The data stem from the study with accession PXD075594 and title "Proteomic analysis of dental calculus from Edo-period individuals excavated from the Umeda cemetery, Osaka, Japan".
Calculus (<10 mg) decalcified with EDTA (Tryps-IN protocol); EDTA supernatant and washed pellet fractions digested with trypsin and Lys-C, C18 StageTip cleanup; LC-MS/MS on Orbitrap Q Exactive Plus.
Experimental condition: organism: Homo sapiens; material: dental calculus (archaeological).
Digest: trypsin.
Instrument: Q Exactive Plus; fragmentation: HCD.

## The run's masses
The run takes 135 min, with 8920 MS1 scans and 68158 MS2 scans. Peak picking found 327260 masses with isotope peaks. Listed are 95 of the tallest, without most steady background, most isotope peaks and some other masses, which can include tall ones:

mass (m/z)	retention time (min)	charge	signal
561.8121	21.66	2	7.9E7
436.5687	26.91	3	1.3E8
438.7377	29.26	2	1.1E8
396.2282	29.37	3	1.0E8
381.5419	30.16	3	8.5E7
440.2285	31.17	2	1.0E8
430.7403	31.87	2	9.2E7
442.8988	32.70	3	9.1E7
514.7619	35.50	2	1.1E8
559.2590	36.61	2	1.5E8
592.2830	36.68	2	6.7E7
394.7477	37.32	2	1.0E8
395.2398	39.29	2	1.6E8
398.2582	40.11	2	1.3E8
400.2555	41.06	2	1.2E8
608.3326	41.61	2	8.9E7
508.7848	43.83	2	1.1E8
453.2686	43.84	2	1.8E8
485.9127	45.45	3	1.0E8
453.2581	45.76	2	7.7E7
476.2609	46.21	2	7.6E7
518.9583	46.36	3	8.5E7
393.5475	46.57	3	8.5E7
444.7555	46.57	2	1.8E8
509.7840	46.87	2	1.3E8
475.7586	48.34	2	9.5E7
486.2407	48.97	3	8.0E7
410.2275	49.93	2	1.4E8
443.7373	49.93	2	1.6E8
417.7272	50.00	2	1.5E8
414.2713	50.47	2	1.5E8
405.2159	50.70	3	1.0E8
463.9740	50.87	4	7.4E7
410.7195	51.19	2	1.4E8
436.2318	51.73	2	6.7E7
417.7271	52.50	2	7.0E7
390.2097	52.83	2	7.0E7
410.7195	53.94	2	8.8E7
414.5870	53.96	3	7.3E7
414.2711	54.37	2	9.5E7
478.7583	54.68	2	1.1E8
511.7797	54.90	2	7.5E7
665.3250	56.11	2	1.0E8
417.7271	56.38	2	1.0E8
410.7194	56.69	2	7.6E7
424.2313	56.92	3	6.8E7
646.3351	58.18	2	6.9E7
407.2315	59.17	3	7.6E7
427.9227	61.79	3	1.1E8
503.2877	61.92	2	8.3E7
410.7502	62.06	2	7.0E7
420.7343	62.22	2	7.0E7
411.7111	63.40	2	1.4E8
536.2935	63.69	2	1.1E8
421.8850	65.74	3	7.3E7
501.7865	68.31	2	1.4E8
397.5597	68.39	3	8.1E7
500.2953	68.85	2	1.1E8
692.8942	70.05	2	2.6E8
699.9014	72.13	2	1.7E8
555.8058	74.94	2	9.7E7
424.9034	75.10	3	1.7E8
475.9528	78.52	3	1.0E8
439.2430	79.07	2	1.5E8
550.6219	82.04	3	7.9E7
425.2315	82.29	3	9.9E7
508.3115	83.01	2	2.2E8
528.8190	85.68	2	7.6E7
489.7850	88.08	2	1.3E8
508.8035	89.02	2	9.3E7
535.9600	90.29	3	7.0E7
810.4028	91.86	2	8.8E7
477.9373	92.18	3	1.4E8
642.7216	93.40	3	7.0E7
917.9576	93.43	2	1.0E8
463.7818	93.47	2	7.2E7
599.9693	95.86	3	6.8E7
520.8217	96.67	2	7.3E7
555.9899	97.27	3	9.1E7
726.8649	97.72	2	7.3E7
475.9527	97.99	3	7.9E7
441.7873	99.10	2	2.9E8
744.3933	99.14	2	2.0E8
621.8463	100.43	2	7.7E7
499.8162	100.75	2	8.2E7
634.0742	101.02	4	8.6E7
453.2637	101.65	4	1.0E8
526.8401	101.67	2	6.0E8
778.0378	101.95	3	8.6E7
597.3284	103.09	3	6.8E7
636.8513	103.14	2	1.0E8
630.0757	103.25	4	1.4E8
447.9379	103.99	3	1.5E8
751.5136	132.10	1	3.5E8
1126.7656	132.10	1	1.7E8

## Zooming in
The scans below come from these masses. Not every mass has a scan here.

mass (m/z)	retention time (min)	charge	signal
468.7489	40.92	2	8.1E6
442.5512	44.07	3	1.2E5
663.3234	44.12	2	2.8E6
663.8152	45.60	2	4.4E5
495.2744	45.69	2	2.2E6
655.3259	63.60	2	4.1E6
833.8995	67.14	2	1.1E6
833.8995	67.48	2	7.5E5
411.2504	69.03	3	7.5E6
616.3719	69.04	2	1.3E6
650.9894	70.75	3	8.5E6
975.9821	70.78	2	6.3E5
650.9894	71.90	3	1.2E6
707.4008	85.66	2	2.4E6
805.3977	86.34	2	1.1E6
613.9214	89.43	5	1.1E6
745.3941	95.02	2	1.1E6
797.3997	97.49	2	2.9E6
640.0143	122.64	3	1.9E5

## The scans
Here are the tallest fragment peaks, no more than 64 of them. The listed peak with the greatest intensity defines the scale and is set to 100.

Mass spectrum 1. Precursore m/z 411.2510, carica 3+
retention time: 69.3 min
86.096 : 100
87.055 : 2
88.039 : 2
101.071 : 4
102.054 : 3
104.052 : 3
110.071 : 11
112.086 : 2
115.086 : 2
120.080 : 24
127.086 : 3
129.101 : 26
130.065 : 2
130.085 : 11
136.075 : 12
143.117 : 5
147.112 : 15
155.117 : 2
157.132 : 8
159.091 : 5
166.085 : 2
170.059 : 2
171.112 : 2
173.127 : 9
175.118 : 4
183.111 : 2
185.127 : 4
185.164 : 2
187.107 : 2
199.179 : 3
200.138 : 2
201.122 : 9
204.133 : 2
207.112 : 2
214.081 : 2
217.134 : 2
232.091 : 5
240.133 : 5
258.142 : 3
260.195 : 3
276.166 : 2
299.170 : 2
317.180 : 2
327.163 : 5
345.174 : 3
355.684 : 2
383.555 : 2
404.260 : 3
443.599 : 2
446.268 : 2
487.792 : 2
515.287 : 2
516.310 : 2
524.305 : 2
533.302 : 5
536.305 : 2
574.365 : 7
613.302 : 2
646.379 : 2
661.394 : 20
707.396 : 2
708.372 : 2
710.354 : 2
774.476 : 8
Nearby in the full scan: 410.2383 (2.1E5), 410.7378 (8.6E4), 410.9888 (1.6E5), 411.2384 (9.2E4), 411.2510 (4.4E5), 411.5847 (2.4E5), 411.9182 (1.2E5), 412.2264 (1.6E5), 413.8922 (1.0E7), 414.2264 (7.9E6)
Leading candidate: LSGSLLSGITRK (prob. 99%)
Peak identities: y1 (147.11) | y3 (404.26) | y5 (574.37) | y6 (661.39) | y7 (774.48) | y10²⁺ (516.31) | b2 (201.12) | b3 (258.14) | b4 (345.17) | y1-H2O (129.10) | y1-NH3 (130.09) | b2-H2O (183.11) | b3-H2O (240.13) | b4-H2O (327.16) | a2 (173.13) | a4 (317.18) | internal-GI-CO (143.12) | internal-GI (171.11) | internal-SGS-H2O (214.08) | internal-SGS (232.09) | imm(L/I) (86.10) | imm(R-NH3) (112.09)

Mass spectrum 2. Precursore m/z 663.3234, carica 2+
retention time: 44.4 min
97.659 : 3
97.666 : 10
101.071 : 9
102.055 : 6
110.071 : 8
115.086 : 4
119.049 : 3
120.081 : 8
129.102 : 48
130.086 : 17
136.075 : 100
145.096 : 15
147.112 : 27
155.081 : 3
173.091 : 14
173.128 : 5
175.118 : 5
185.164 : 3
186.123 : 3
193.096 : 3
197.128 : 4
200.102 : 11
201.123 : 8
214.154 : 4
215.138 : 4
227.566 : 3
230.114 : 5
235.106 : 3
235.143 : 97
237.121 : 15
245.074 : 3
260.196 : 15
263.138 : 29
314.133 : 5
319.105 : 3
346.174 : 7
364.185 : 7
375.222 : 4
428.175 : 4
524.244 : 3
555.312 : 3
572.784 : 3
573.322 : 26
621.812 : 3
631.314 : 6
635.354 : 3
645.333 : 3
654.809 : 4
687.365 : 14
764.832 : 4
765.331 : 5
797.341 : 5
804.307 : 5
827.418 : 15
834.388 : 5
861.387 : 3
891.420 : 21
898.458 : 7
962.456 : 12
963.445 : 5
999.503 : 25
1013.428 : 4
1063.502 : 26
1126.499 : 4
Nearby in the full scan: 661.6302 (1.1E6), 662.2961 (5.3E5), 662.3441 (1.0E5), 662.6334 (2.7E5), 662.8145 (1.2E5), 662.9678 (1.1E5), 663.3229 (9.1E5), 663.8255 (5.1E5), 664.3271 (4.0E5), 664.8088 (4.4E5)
Leading candidate: YVTAGM(ox)NPTDLK (prob. 99%)
Peak identities: y1 (147.11) | y2 (260.20) | y3 (375.22) | y5 (573.32) | y6 (687.37) | y8 (891.42) | y9 (962.46) | y10 (1063.50) | b2 (263.14) | b3 (364.19) | y1-H2O (129.10) | y1-NH3 (130.09) | y5-H2O (555.31) | y8-CH4SO (827.42) | y9-CH4SO (898.46) | y10-CH4SO (999.50) | y11-H2O²⁺ (572.78) | b3-H2O (346.17) | a2 (235.14) | p-NH3²⁺ (654.81) | internal-TA-CO (145.10) | internal-TA-H2O (155.08) | internal-TA (173.09) | internal-VT-CO (173.13) | internal-VT (201.12) | internal-TAG (230.11) | internal-PTD (314.13) | internal-GM(ox)N (319.11) | internal-NPTD (428.18) | imm(Y) (136.08)

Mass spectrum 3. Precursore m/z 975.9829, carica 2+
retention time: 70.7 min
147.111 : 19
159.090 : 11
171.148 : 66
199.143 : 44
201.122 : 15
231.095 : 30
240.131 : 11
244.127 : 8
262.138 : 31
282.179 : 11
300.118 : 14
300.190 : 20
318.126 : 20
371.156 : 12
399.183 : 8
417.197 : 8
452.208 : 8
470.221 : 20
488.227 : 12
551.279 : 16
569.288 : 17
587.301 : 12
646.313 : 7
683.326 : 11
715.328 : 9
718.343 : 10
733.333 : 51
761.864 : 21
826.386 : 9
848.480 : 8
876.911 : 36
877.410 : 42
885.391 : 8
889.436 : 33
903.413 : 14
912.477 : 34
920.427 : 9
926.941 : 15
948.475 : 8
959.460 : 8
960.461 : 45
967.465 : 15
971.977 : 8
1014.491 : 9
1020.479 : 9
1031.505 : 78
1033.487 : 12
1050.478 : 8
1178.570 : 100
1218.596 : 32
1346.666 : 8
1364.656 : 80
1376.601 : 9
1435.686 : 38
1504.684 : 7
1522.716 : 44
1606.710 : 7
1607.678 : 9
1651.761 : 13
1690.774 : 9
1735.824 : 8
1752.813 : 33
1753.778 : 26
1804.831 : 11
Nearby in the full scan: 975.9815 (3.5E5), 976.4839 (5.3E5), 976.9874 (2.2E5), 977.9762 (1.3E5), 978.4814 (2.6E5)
Leading candidate: VVTESAWFAARPSGTEDK (prob. 99%)
Peak identities: y1 (147.11) | y2 (262.14) | y7 (733.33) | y8 (889.44) | y9 (960.46) | y10 (1031.51) | y11 (1178.57) | y12 (1364.66) | y13 (1435.69) | y13²⁺ (718.34) | y14 (1522.72) | y14²⁺ (761.86) | y15 (1651.76) | y15²⁺ (826.39) | y16 (1752.81) | y16²⁺ (876.91) | b2 (199.14) | b3 (300.19) | b6 (587.30) | b17 (1804.83) | y2-H2O (244.13) | y7-H2O (715.33) | y10-NH3 (1014.49) | b3-H2O (282.18) | b6-H2O (569.29) | a2 (171.15) | p-NH3²⁺ (967.47) | internal-VT (201.12) | internal-TE (231.10) | internal-TES-H2O (300.12) | internal-TES (318.13) | internal-VTES (417.20) | imm(W) (159.09) | y16²⁺+i (877.41)

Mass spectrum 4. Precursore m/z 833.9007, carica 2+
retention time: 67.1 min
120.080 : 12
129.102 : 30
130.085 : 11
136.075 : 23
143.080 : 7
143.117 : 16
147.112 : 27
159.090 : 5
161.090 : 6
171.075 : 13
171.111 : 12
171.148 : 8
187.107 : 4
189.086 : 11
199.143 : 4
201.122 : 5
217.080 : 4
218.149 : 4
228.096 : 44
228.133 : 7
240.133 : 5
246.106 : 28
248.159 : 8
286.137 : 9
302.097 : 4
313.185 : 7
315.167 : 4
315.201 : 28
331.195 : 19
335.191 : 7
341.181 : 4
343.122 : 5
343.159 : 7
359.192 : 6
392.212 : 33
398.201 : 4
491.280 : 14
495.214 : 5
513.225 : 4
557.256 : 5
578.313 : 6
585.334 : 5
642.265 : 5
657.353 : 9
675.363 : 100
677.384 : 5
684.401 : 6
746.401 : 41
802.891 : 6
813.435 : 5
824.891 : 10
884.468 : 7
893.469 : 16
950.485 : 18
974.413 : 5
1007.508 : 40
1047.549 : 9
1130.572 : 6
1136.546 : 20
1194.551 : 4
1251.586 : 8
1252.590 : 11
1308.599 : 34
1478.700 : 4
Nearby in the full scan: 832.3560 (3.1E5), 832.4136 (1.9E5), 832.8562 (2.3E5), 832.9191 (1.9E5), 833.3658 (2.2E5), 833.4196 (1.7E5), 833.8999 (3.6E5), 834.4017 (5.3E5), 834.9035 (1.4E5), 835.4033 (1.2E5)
Leading candidate: STGLGDEGGFAPSVGSTK (prob. 99%)
Peak identities: y1 (147.11) | y2 (248.16) | y3 (335.19) | y4 (392.21) | y5 (491.28) | y6 (578.31) | y7 (675.36) | y8 (746.40) | y9 (893.47) | y10 (950.49) | y11 (1007.51) | y12 (1136.55) | y13 (1251.59) | y14 (1308.60) | y16 (1478.70) | b2 (189.09) | b3 (246.11) | b4 (359.19) | y1-H2O (129.10) | y1-NH3 (130.09) | y7-H2O (657.35) | b2-H2O (171.08) | b3-H2O (228.10) | b4-H2O (341.18) | b5-H2O (398.20) | b6-H2O (513.23) | b7-H2O (642.27) | b11-H2O (974.41) | a2 (161.09) | a4 (331.20) | p-H2O²⁺ (824.89) | internal-GL-CO (143.12) | internal-GL (171.11) | internal-SV (187.11) | internal-GLG (228.13) | internal-LGD (286.14) | internal-GDE (302.10) | internal-GLGD (343.16) | imm(F) (120.08) | y13+i (1252.59)

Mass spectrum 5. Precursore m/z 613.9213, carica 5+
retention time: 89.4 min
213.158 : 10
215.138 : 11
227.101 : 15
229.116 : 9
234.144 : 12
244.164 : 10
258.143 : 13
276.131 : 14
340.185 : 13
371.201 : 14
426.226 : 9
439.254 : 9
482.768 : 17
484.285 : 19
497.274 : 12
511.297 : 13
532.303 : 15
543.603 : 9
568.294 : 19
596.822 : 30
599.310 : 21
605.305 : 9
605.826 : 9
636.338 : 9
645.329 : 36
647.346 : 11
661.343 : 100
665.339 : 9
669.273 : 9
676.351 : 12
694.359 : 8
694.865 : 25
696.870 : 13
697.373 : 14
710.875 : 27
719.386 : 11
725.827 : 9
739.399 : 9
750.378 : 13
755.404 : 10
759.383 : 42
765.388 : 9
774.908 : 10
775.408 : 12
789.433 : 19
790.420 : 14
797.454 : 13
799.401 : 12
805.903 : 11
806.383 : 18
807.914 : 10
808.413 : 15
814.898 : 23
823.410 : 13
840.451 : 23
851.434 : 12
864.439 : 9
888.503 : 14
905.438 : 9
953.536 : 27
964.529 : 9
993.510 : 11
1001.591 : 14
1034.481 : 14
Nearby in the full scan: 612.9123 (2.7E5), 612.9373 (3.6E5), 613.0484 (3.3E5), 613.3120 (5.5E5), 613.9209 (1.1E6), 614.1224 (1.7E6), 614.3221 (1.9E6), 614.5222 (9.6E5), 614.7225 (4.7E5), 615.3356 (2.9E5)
Leading candidate: SVAATQRHLVEEVQEVYRSQGVDIHSK (prob. 99%)
Peak identities: y2 (234.14) | y3 (371.20) | y4 (484.29) | y5 (599.31) | y7 (755.40) | y11²⁺ (645.33) | y12²⁺ (694.87) | y13²⁺ (759.38) | y14²⁺ (823.41) | y26³⁺ (993.51) | b3 (258.14) | b8 (851.43) | b8²⁺ (426.23) | b9 (964.53) | b9²⁺ (482.77) | b10²⁺ (532.30) | b11²⁺ (596.82) | b12²⁺ (661.34) | b13²⁺ (710.88) | b14²⁺ (774.91) | y13-H2O²⁺ (750.38) | y14-NH3²⁺ (814.90) | y15-NH3²⁺ (864.44) | internal-LV (213.16) | internal-VE (229.12) | b14²⁺+i (775.41)

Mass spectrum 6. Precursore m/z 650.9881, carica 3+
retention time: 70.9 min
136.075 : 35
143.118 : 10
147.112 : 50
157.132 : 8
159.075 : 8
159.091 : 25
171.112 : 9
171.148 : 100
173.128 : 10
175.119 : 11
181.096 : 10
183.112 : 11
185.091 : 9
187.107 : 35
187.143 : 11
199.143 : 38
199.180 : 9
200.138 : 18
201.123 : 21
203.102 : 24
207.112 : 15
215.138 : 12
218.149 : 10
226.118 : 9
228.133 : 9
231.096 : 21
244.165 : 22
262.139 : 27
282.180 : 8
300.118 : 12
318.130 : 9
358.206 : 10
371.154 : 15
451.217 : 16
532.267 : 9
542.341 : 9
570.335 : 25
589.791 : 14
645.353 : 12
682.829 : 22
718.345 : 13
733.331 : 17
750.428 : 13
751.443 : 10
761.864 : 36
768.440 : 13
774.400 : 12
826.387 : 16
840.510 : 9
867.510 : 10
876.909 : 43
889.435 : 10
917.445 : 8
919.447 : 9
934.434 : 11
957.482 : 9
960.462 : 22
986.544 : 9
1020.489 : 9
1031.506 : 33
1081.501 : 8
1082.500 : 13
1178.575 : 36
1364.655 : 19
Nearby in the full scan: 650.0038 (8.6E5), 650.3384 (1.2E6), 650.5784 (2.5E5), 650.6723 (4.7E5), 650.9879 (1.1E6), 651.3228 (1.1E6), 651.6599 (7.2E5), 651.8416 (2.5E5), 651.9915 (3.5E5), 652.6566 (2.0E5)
The same neutral mass as scan 3, at another charge and at about the same time. The peaks in common include scan 3's y9, y10, y11, y12, y13²⁺, y14²⁺, y15²⁺ and y16²⁺.
Leading candidate: VVTESAWFAARPSGTEDK (prob. 99%)
Peak identities: y1 (147.11) | y2 (262.14) | y7 (733.33) | y8 (889.44) | y9 (960.46) | y10 (1031.51) | y11 (1178.58) | y11²⁺ (589.79) | y12 (1364.66) | y12²⁺ (682.83) | y13²⁺ (718.35) | y14²⁺ (761.86) | y15²⁺ (826.39) | y16²⁺ (876.91) | b2 (199.14) | y17-H2O²⁺ (917.45) | b3-H2O (282.18) | a2 (171.15) | internal-SA (159.08) | internal-VT-CO (173.13) | internal-VT-H2O (183.11) | internal-PS (185.09) | internal-VT (201.12) | internal-TE-CO (203.10) | internal-TE (231.10) | internal-TES-H2O (300.12) | internal-TES (318.13) | imm(W) (159.09)

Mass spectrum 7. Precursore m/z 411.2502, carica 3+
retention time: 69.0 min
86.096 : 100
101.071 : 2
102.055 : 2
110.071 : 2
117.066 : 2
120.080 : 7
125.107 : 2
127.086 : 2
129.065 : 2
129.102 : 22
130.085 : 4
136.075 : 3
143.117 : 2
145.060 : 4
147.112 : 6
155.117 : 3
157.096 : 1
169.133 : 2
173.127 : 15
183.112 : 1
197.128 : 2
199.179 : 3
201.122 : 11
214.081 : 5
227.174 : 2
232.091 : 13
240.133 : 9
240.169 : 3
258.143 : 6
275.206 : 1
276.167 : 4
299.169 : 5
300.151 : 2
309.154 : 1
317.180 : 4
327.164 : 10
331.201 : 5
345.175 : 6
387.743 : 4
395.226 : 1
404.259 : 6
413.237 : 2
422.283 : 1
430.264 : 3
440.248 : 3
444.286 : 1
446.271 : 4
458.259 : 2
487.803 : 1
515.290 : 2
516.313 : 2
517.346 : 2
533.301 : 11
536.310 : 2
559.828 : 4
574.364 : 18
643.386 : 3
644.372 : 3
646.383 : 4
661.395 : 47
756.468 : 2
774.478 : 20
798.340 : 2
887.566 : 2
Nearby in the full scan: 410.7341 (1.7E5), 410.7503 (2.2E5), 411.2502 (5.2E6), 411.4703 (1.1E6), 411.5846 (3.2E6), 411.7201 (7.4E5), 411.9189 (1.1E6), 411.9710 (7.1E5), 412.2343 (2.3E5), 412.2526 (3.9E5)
Same precursor as scan 1 and at about the same time. Shared peaks include that scan's b3, b4, y1, y3, y5, y6, y7 and y10²⁺.
Leading candidate: LSGSLLSGITRK (prob. 99%)
Peak identities: y1 (147.11) | y3 (404.26) | y4 (517.35) | y5 (574.36) | y6 (661.40) | y6²⁺ (331.20) | y7 (774.48) | y7²⁺ (387.74) | y8 (887.57) | y8²⁺ (444.29) | y9²⁺ (487.80) | y10²⁺ (516.31) | y11²⁺ (559.83) | b2 (201.12) | b3 (258.14) | b4 (345.18) | b5 (458.26) | y1-H2O (129.10) | y1-NH3 (130.09) | y6-H2O (643.39) | y6-NH3 (644.37) | y7-H2O (756.47) | b2-H2O (183.11) | b3-H2O (240.13) | b4-H2O (327.16) | b5-H2O (440.25) | a2 (173.13) | a4 (317.18) | a5 (430.26) | internal-SG-CO (117.07) | internal-SG (145.06) | internal-LL-CO (199.18) | internal-SGS-H2O (214.08) | internal-LL (227.17) | internal-SGS (232.09) | imm(L/I) (86.10)

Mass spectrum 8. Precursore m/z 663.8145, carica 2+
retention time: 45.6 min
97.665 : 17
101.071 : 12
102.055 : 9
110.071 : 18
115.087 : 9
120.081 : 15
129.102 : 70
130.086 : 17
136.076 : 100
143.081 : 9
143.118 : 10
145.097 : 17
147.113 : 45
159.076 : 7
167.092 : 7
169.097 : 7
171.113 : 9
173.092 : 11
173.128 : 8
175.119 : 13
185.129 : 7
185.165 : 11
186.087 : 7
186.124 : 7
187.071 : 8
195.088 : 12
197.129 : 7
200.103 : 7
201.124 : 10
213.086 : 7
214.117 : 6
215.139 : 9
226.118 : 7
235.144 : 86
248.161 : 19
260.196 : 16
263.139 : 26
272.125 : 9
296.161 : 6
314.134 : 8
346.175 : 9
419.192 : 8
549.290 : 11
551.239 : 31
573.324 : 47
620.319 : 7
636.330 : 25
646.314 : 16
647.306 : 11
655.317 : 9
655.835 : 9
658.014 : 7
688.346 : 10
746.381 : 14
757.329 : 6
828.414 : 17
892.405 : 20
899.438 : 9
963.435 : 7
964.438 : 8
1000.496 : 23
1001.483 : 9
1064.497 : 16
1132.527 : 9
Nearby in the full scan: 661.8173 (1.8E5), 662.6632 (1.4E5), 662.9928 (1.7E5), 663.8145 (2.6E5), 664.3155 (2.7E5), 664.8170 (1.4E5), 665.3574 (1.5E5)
Against scan 2, this peptide measures about 0.98 Da heavier. Shared peaks include that scan's b2, y1, y2 and y5. Moved by the same mass: that scan's y6 to 688.35, y8 to 892.41, y9 to 963.44, y10 to 1064.50.
Leading candidate: YVTAGM(ox)N(deam)PTDLK (prob. 99%)
Peak identities: y1 (147.11) | y2 (260.20) | y5 (573.32) | y6 (688.35) | y8 (892.41) | y9 (963.44) | y10 (1064.50) | b2 (263.14) | y1-H2O (129.10) | y1-NH3 (130.09) | y10-CH4SO (1000.50) | b3-H2O (346.18) | a2 (235.14) | internal-N(deam)PT (314.13) | imm(Y) (136.08) | y9+i (964.44)

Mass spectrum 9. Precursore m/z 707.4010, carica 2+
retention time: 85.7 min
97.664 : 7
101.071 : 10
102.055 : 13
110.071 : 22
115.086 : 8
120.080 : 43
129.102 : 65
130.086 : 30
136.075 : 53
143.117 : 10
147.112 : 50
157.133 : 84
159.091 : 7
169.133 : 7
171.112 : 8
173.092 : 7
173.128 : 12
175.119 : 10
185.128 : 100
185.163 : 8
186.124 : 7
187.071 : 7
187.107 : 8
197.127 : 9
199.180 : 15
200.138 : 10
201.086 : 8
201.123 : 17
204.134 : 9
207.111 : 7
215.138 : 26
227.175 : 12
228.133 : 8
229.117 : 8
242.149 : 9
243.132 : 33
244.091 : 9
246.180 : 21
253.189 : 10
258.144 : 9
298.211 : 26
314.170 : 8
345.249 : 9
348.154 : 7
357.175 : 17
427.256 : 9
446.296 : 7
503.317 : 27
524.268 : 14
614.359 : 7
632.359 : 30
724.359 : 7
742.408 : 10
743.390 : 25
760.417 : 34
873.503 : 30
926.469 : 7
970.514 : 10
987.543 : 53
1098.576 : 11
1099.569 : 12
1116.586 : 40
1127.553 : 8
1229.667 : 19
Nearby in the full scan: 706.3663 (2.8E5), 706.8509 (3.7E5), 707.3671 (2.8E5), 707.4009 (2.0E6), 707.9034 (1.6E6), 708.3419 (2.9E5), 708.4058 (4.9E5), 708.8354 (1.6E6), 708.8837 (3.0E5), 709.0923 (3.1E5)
Leading candidate: ALLENLQEGSVIK (prob. 98%)
Peak identities: y1 (147.11) | y4 (446.30) | y5 (503.32) | y6 (632.36) | y7 (760.42) | y8 (873.50) | y9 (987.54) | y10 (1116.59) | y11 (1229.67) | b2 (185.13) | b3 (298.21) | b4 (427.26) | y1-H2O (129.10) | y1-NH3 (130.09) | y7-H2O (742.41) | y7-NH3 (743.39) | y9-NH3 (970.51) | y10-H2O (1098.58) | b5-NH3 (524.27) | a2 (157.13) | internal-EG (187.07) | internal-SV (187.11) | internal-LL-CO (199.18) | internal-NL-CO (200.14) | internal-LE-CO (215.14) | internal-LL (227.18) | internal-NL (228.13) | internal-LQ (242.15) | internal-LE (243.13) | internal-EN (244.09) | internal-LEN (357.18) | imm(Q) (101.07) | imm(E) (102.06)

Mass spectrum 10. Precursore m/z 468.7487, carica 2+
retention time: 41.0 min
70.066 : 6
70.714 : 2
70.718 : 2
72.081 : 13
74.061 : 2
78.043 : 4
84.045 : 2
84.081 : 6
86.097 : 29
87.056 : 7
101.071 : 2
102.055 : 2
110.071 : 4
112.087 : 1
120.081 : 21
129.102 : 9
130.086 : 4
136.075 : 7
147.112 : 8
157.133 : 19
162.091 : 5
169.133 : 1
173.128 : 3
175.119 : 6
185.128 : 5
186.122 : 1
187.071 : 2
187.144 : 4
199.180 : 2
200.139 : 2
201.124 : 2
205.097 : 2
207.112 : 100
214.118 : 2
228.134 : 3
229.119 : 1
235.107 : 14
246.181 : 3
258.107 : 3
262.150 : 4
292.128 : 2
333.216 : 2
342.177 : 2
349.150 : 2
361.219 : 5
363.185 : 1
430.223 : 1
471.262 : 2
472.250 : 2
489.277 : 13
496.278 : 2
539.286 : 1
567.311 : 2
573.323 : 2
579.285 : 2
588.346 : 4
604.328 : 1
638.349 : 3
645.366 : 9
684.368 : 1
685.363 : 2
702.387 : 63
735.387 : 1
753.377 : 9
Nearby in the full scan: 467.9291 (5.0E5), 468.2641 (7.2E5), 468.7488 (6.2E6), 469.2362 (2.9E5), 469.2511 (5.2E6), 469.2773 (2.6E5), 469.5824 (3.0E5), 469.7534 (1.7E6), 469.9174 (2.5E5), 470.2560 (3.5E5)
Leading candidate: SFGGVQVSR (prob. 99%)
Peak identities: y1 (175.12) | y2 (262.15) | y3 (361.22) | y4 (489.28) | y5 (588.35) | y6 (645.37) | y7 (702.39) | b2 (235.11) | b3 (292.13) | b4 (349.15) | y4-H2O (471.26) | y4-NH3 (472.25) | y7-NH3 (685.36) | a2 (207.11) | internal-VQ-CO (200.14) | internal-FG (205.10) | internal-GGV (214.12) | internal-VQ (228.13) | internal-GGVQ (342.18) | imm(V) (72.08) | imm(Q-NH3) (84.05) | imm(Q) (101.07) | imm(R-NH3) (112.09) | imm(F) (120.08)

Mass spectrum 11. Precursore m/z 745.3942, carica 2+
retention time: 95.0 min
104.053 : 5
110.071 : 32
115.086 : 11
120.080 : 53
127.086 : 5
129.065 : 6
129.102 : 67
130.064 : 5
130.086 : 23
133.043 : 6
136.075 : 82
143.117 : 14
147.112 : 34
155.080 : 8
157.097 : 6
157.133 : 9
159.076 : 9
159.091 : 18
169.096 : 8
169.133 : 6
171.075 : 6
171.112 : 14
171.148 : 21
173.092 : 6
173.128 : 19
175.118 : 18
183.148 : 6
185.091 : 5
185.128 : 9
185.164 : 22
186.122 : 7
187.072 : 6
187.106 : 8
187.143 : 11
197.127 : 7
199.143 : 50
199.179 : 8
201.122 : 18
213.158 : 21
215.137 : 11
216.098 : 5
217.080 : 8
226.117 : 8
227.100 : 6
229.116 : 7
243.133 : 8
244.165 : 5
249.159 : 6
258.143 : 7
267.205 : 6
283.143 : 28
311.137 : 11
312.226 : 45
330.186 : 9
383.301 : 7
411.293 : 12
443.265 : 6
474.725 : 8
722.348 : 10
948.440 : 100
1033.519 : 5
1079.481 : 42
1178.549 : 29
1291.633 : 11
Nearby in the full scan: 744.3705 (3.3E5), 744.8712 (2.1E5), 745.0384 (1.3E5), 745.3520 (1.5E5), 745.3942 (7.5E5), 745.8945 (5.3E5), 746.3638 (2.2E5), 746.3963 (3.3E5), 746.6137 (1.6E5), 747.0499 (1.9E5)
Leading candidate: VVIVMPETMSVER (prob. 85%); alternatively anything else (prob. 15%)
Peak identities: y1 (175.12) | y6 (722.35) | y8 (948.44) | y8²⁺ (474.73) | y9 (1079.48) | y10 (1178.55) | y11 (1291.63) | b2 (199.14) | b3 (312.23) | b4 (411.29) | a2 (171.15) | a4 (383.30) | internal-VIVM (443.27) | imm(M) (104.05)

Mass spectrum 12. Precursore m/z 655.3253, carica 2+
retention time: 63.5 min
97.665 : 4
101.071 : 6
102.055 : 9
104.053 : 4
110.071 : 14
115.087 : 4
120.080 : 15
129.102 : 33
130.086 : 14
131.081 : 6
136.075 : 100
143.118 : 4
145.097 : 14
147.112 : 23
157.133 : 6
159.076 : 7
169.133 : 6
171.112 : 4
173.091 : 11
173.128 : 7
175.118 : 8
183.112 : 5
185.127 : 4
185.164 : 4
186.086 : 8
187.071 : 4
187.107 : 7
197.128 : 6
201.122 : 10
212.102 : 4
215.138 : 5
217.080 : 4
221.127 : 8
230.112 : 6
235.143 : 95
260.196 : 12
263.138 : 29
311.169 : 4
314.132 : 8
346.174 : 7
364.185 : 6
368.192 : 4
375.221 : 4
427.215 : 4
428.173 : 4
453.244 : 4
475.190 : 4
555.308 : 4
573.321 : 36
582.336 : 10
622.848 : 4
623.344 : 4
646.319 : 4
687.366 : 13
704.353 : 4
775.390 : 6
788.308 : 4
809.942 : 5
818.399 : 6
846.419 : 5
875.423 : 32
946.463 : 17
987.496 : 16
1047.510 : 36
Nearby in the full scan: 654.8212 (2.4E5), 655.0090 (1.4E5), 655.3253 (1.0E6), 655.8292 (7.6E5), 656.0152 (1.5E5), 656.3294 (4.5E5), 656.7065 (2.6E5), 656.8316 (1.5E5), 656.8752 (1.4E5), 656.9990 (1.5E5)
Against scan 2, the neutral mass is about 16.00 Da lighter. Shared peaks include scan 2's b2, b3, y1, y2, y3, y5 and y6. Shifted by that mass: that scan's y8 to 875.42, y9 to 946.46, y10 to 1047.51.
Leading candidate: YVTAGMNPTDLK (prob. 99%)
Peak identities: y1 (147.11) | y2 (260.20) | y3 (375.22) | y5 (573.32) | y6 (687.37) | y7 (818.40) | y8 (875.42) | y9 (946.46) | y10 (1047.51) | b2 (263.14) | b3 (364.19) | y1-H2O (129.10) | y1-NH3 (130.09) | y5-H2O (555.31) | b3-H2O (346.17) | a2 (235.14) | p-H2O²⁺ (646.32) | internal-TA-CO (145.10) | internal-TA (173.09) | internal-VT-CO (173.13) | internal-VT-H2O (183.11) | internal-VT (201.12) | internal-NP (212.10) | internal-TD (217.08) | internal-TAG (230.11) | internal-PTD (314.13) | internal-PTDL (427.22) | internal-NPTD (428.17) | imm(M) (104.05) | imm(Y) (136.08)

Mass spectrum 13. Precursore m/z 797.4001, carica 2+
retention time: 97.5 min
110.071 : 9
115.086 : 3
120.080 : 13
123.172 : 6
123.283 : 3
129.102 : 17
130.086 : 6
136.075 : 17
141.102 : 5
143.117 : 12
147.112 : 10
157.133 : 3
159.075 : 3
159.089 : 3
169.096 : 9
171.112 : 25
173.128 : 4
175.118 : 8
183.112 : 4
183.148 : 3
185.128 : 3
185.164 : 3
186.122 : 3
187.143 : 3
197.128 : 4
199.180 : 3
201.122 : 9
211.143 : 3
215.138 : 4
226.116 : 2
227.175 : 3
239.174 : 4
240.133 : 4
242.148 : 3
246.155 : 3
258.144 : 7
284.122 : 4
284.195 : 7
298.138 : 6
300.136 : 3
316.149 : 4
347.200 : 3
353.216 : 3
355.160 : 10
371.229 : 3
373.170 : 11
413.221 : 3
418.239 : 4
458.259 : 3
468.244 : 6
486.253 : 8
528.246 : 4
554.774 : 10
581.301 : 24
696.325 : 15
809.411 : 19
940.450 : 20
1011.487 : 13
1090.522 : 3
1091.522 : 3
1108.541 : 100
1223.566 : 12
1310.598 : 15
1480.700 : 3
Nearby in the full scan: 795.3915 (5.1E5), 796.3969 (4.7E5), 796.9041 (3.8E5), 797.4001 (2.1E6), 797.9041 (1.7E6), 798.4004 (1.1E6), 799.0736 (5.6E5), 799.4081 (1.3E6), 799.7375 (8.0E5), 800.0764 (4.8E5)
Leading candidate: IGLSDPAMLDYATAR (prob. 99%)
Peak identities: y1 (175.12) | y2 (246.16) | y3 (347.20) | y4 (418.24) | y5 (581.30) | y6 (696.33) | y7 (809.41) | y8 (940.45) | y9 (1011.49) | y10 (1108.54) | y10²⁺ (554.77) | y11 (1223.57) | y12 (1310.60) | y14 (1480.70) | b2 (171.11) | b3 (284.20) | b4 (371.23) | b5 (486.25) | y10-H2O (1090.52) | y10-NH3 (1091.52) | b4-H2O (353.22) | b5-H2O (468.24) | a2 (143.12) | a5 (458.26) | internal-PA-CO (141.10) | internal-PA (169.10) | internal-LS-CO (173.13) | internal-LS-H2O (183.11) | internal-LS (201.12) | internal-GLS-H2O (240.13) | internal-GLS (258.14) | internal-DPA (284.12) | internal-LSD-H2O (298.14) | internal-PAM (300.14) | internal-LSD (316.15) | internal-GLSD (373.17) | internal-PAML (413.22) | internal-PAMLD (528.25) | imm(Y) (136.08)

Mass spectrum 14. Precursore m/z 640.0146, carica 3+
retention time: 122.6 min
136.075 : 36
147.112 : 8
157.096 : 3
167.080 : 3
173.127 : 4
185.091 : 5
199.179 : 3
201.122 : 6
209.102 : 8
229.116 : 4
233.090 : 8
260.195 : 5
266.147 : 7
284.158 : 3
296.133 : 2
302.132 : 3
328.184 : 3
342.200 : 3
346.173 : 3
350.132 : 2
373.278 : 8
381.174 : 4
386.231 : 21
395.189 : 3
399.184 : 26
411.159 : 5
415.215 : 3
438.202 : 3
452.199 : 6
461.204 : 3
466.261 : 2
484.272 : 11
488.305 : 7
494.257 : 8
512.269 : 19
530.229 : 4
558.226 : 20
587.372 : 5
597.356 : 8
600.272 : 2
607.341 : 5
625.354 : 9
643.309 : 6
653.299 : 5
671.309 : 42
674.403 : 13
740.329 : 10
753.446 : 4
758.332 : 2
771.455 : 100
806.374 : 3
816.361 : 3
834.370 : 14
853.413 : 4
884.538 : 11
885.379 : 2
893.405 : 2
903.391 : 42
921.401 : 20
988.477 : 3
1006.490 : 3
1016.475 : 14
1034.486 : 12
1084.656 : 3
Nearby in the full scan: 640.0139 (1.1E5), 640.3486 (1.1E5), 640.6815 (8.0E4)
Leading candidate: AHSDFLYSLLPSVDLLK (prob. 99%)
Peak identities: y1 (147.11) | y2 (260.20) | y3 (373.28) | y4 (488.31) | y5 (587.37) | y6 (674.40) | y7 (771.46) | y7²⁺ (386.23) | y8 (884.54) | y10 (1084.66) | b2 (209.10) | b3 (296.13) | b4 (411.16) | b5 (558.23) | b6 (671.31) | b7 (834.37) | b8 (921.40) | b8²⁺ (461.20) | b9 (1034.49) | y7-H2O (753.45) | b6-H2O (653.30) | b7-H2O (816.36) | b8-H2O (903.39) | b8-H2O²⁺ (452.20) | b9-H2O (1016.48) | a5 (530.23) | a7 (806.37) | a8 (893.41) | a9 (1006.49) | internal-PS-CO (157.10) | internal-PS-H2O (167.08) | internal-SL-CO (173.13) | internal-PS (185.09) | internal-SL (201.12) | internal-DL (229.12) | internal-PSV-H2O (266.15) | internal-PSV (284.16) | internal-SVD (302.13) | internal-VDL (328.18) | internal-DLL (342.20) | internal-SDF (350.13) | internal-PSVD (399.18) | internal-SVDL (415.22) | internal-PSVDL (512.27) | internal-PSVDLL (625.35) | imm(Y) (136.08)

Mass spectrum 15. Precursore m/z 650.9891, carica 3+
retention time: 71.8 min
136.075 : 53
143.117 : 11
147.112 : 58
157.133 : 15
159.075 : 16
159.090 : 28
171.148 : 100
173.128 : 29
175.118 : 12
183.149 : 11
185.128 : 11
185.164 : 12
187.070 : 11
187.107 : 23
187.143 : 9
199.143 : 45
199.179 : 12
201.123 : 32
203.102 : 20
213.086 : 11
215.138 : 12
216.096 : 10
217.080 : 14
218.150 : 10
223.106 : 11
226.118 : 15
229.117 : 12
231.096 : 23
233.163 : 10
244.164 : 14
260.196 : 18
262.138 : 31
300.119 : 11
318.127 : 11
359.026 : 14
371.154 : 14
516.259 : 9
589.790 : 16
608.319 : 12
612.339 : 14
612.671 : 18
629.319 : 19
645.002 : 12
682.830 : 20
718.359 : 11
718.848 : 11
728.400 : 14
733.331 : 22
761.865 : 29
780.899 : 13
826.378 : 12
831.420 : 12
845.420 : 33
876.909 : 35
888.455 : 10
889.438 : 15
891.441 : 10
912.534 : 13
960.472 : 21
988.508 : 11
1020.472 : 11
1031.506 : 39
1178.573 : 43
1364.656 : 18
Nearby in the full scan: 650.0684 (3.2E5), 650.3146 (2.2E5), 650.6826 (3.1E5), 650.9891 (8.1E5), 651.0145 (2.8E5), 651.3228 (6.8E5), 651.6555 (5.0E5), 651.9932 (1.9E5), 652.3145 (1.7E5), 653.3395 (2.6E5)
The same precursor as scan 6. Shared peaks include scan 6's y10, y11, y11²⁺, y12, y12²⁺, y14²⁺, y15²⁺ and y16²⁺.
Leading candidate: VVTESAWFAARPSGTEDK (prob. 99%)
Peak identities: y1 (147.11) | y2 (262.14) | y7 (733.33) | y8 (889.44) | y9 (960.47) | y10 (1031.51) | y11 (1178.57) | y11²⁺ (589.79) | y12 (1364.66) | y12²⁺ (682.83) | y14²⁺ (761.87) | y15²⁺ (826.38) | y16²⁺ (876.91) | b2 (199.14) | b5 (516.26) | b15²⁺ (780.90) | b16²⁺ (845.42) | a2 (171.15) | internal-SA (159.08) | internal-VT-CO (173.13) | internal-VT (201.12) | internal-TE-CO (203.10) | internal-TE-H2O (213.09) | internal-ES (217.08) | internal-TE (231.10) | internal-TES-H2O (300.12) | internal-TES (318.13) | imm(W) (159.09)

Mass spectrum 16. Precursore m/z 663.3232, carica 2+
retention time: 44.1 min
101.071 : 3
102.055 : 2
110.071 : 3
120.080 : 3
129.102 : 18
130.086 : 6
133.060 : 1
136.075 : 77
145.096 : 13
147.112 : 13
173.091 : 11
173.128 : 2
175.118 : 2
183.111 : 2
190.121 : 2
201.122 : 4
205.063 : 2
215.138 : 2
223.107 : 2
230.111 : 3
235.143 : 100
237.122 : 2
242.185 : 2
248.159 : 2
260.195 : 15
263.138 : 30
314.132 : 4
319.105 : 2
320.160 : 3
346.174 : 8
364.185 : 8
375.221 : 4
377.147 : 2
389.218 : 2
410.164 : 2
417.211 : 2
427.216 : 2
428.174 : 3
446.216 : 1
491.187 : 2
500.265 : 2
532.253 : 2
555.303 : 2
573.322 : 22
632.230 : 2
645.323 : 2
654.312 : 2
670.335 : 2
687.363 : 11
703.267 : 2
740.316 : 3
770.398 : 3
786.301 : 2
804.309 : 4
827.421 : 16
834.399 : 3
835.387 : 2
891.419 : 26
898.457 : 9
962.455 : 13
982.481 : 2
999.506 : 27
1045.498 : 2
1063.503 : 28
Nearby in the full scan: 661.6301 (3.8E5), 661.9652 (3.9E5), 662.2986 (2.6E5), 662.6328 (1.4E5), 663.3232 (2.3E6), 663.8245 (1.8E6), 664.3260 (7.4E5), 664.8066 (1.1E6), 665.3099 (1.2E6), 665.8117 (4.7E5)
The same precursor as scan 2 and at about the same time. Shared peaks include that scan's y1, y2, y3, y5, y6, y8, y9 and y10.
Leading candidate: YVTAGM(ox)NPTDLK (prob. 99%)
Peak identities: y1 (147.11) | y2 (260.20) | y3 (375.22) | y5 (573.32) | y6 (687.36) | y7 (834.40) | y8 (891.42) | y8²⁺ (446.22) | y9 (962.46) | y10 (1063.50) | y10²⁺ (532.25) | b2 (263.14) | b3 (364.19) | y1-H2O (129.10) | y1-NH3 (130.09) | y2-H2O (242.19) | y6-NH3 (670.34) | y7-CH4SO (770.40) | y8-CH4SO (827.42) | y9-CH4SO (898.46) | y10-CH4SO (999.51) | y10-H2O (1045.50) | b3-H2O (346.17) | b4-H2O (417.21) | a2 (235.14) | p-H2O²⁺ (654.31) | internal-TA-CO (145.10) | internal-TA (173.09) | internal-VT-CO (173.13) | internal-VT-H2O (183.11) | internal-VT (201.12) | internal-GM(ox) (205.06) | internal-TAG (230.11) | internal-PTD (314.13) | internal-GM(ox)N (319.11) | internal-TAGM(ox) (377.15) | internal-PTDL (427.22) | internal-NPTD (428.17) | imm(Y) (136.08)

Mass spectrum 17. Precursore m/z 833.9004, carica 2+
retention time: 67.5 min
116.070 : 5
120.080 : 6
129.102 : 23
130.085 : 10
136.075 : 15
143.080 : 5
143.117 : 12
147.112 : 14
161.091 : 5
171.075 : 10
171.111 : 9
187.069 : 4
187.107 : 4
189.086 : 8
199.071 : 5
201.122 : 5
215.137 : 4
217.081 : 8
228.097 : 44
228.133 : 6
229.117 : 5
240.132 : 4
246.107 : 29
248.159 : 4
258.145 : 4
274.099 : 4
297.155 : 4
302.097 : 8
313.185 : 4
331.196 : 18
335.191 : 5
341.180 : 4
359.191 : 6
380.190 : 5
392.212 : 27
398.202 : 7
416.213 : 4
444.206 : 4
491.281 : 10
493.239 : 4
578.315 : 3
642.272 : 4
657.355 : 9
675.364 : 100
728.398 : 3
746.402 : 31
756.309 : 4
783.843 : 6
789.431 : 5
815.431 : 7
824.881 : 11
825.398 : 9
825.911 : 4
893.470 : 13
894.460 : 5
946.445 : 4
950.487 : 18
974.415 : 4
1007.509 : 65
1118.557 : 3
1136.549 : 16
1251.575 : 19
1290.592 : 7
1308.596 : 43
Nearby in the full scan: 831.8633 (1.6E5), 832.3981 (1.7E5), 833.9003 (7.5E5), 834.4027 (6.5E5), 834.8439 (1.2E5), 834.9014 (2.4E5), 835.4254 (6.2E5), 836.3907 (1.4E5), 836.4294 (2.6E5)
The same precursor as scan 4 and at about the same time. The peaks in common include that scan's y7, y8, y9, y10, y11, y12, y13 and y14.
Leading candidate: STGLGDEGGFAPSVGSTK (prob. 99%)
Peak identities: y1 (147.11) | y2 (248.16) | y3 (335.19) | y4 (392.21) | y5 (491.28) | y6 (578.32) | y7 (675.36) | y8 (746.40) | y9 (893.47) | y10 (950.49) | y11 (1007.51) | y12 (1136.55) | y13 (1251.58) | y14 (1308.60) | b2 (189.09) | b3 (246.11) | b4 (359.19) | b5 (416.21) | y1-H2O (129.10) | y1-NH3 (130.09) | y7-H2O (657.36) | y8-H2O (728.40) | y12-H2O (1118.56) | y14-H2O (1290.59) | b2-H2O (171.08) | b3-H2O (228.10) | b4-H2O (341.18) | b5-H2O (398.20) | b7-H2O (642.27) | b9-H2O (756.31) | b11-H2O (974.42) | a2 (161.09) | a4 (331.20) | p-H2O²⁺ (824.88) | internal-GL-CO (143.12) | internal-GL (171.11) | internal-EG (187.07) | internal-SV (187.11) | internal-GLG (228.13) | internal-GDE (302.10) | imm(F) (120.08)

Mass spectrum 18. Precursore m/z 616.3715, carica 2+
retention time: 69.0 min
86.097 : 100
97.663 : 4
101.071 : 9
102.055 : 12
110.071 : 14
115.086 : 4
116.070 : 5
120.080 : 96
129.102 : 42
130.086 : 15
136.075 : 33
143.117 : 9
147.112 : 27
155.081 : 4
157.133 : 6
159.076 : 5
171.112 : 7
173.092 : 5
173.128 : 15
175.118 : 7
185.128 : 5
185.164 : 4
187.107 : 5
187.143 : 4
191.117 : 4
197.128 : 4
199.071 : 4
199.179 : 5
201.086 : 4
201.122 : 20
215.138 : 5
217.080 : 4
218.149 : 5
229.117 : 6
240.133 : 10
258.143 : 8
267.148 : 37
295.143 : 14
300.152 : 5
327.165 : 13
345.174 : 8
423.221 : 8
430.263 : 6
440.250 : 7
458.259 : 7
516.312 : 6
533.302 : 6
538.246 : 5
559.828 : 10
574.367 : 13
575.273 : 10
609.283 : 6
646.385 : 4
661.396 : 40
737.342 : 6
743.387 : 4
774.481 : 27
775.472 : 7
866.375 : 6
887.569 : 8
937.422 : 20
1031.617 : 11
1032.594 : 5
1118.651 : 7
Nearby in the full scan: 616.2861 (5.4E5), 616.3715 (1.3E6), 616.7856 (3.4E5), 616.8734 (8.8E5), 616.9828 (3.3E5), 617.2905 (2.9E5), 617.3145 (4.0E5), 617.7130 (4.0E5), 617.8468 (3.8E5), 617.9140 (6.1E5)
The same neutral mass as scan 7, at another charge and at about the same time. The peaks in common include that scan's b5, y1, y5, y6, y7, y8, y10²⁺ and y11²⁺.
Leading candidate: LSGSLLSGITRK (prob. 99%)
Peak identities: y1 (147.11) | y5 (574.37) | y6 (661.40) | y7 (774.48) | y8 (887.57) | y10 (1031.62) | y10²⁺ (516.31) | y11 (1118.65) | y11²⁺ (559.83) | b2 (201.12) | b3 (258.14) | b4 (345.17) | b5 (458.26) | y1-H2O (129.10) | y1-NH3 (130.09) | b3-H2O (240.13) | b4-H2O (327.17) | b5-H2O (440.25) | a2 (173.13) | a5 (430.26) | internal-GI-CO (143.12) | internal-GI (171.11) | internal-IT-CO (187.14) | internal-IT-H2O (197.13) | internal-IT (215.14) | imm(L/I) (86.10)

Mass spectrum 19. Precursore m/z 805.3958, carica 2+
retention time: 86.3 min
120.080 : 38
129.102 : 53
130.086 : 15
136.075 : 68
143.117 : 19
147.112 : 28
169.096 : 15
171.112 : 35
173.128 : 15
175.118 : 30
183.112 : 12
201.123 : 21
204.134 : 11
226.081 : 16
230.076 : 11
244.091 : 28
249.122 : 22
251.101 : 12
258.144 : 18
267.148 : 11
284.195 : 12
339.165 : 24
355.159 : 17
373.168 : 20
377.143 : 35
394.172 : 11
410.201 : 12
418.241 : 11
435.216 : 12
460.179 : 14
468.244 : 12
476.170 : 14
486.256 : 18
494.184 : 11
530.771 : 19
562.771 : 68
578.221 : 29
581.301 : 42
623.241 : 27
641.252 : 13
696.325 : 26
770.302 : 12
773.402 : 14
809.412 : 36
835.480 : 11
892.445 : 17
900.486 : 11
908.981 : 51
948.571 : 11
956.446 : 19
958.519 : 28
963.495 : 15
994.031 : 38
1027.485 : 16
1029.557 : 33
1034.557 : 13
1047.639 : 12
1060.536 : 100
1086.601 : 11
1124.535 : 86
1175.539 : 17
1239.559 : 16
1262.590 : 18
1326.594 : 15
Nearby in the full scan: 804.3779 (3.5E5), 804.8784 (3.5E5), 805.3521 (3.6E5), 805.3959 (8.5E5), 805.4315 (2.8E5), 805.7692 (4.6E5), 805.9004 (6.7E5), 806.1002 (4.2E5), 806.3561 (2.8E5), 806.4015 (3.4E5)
Compared with scan 13, the neutral mass is about 15.99 Da heavier. Shared peaks include scan 13's b2, b3, b5, y1, y4, y5, y6 and y7. Shifted by that mass, divided by the ion's charge: scan 13's y8 to 956.45, y9 to 1027.49, y10 to 1124.54, y10²⁺ to 562.77, y11 to 1239.56.
Leading candidate: IGLSDPAM(ox)LDYATAR (prob. 99%)
Peak identities: y1 (175.12) | y4 (418.24) | y5 (581.30) | y6 (696.33) | y7 (809.41) | y8 (956.45) | y9 (1027.49) | y10 (1124.54) | y10²⁺ (562.77) | y11 (1239.56) | y12 (1326.59) | b2 (171.11) | b3 (284.20) | b5 (486.26) | y8-CH4SO (892.45) | y10-CH4SO (1060.54) | y10-CH4SO²⁺ (530.77) | y12-CH4SO (1262.59) | b5-H2O (468.24) | a2 (143.12) | internal-GLS (258.14) | internal-GLSD (373.17) | imm(Y) (136.08)

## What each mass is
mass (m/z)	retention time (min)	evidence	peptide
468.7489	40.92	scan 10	SFGGVQVSR
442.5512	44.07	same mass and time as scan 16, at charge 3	YVTAGM(ox)NPTDLK
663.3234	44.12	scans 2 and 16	YVTAGM(ox)NPTDLK
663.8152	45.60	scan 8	YVTAGM(ox)N(deam)PTDLK
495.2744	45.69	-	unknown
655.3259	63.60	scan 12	YVTAGMNPTDLK
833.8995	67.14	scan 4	STGLGDEGGFAPSVGSTK
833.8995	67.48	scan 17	STGLGDEGGFAPSVGSTK
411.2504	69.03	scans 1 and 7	LSGSLLSGITRK
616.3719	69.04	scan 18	LSGSLLSGITRK
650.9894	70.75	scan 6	VVTESAWFAARPSGTEDK
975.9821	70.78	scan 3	VVTESAWFAARPSGTEDK
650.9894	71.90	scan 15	VVTESAWFAARPSGTEDK
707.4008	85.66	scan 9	ALLENLQEGSVIK
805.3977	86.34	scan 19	IGLSDPAM(ox)LDYATAR
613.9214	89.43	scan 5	SVAATQRHLVEEVQEVYRSQGVDIHSK
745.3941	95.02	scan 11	VVIVMPETMSVER
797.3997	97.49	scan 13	IGLSDPAMLDYATAR
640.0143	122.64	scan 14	AHSDFLYSLLPSVDLLK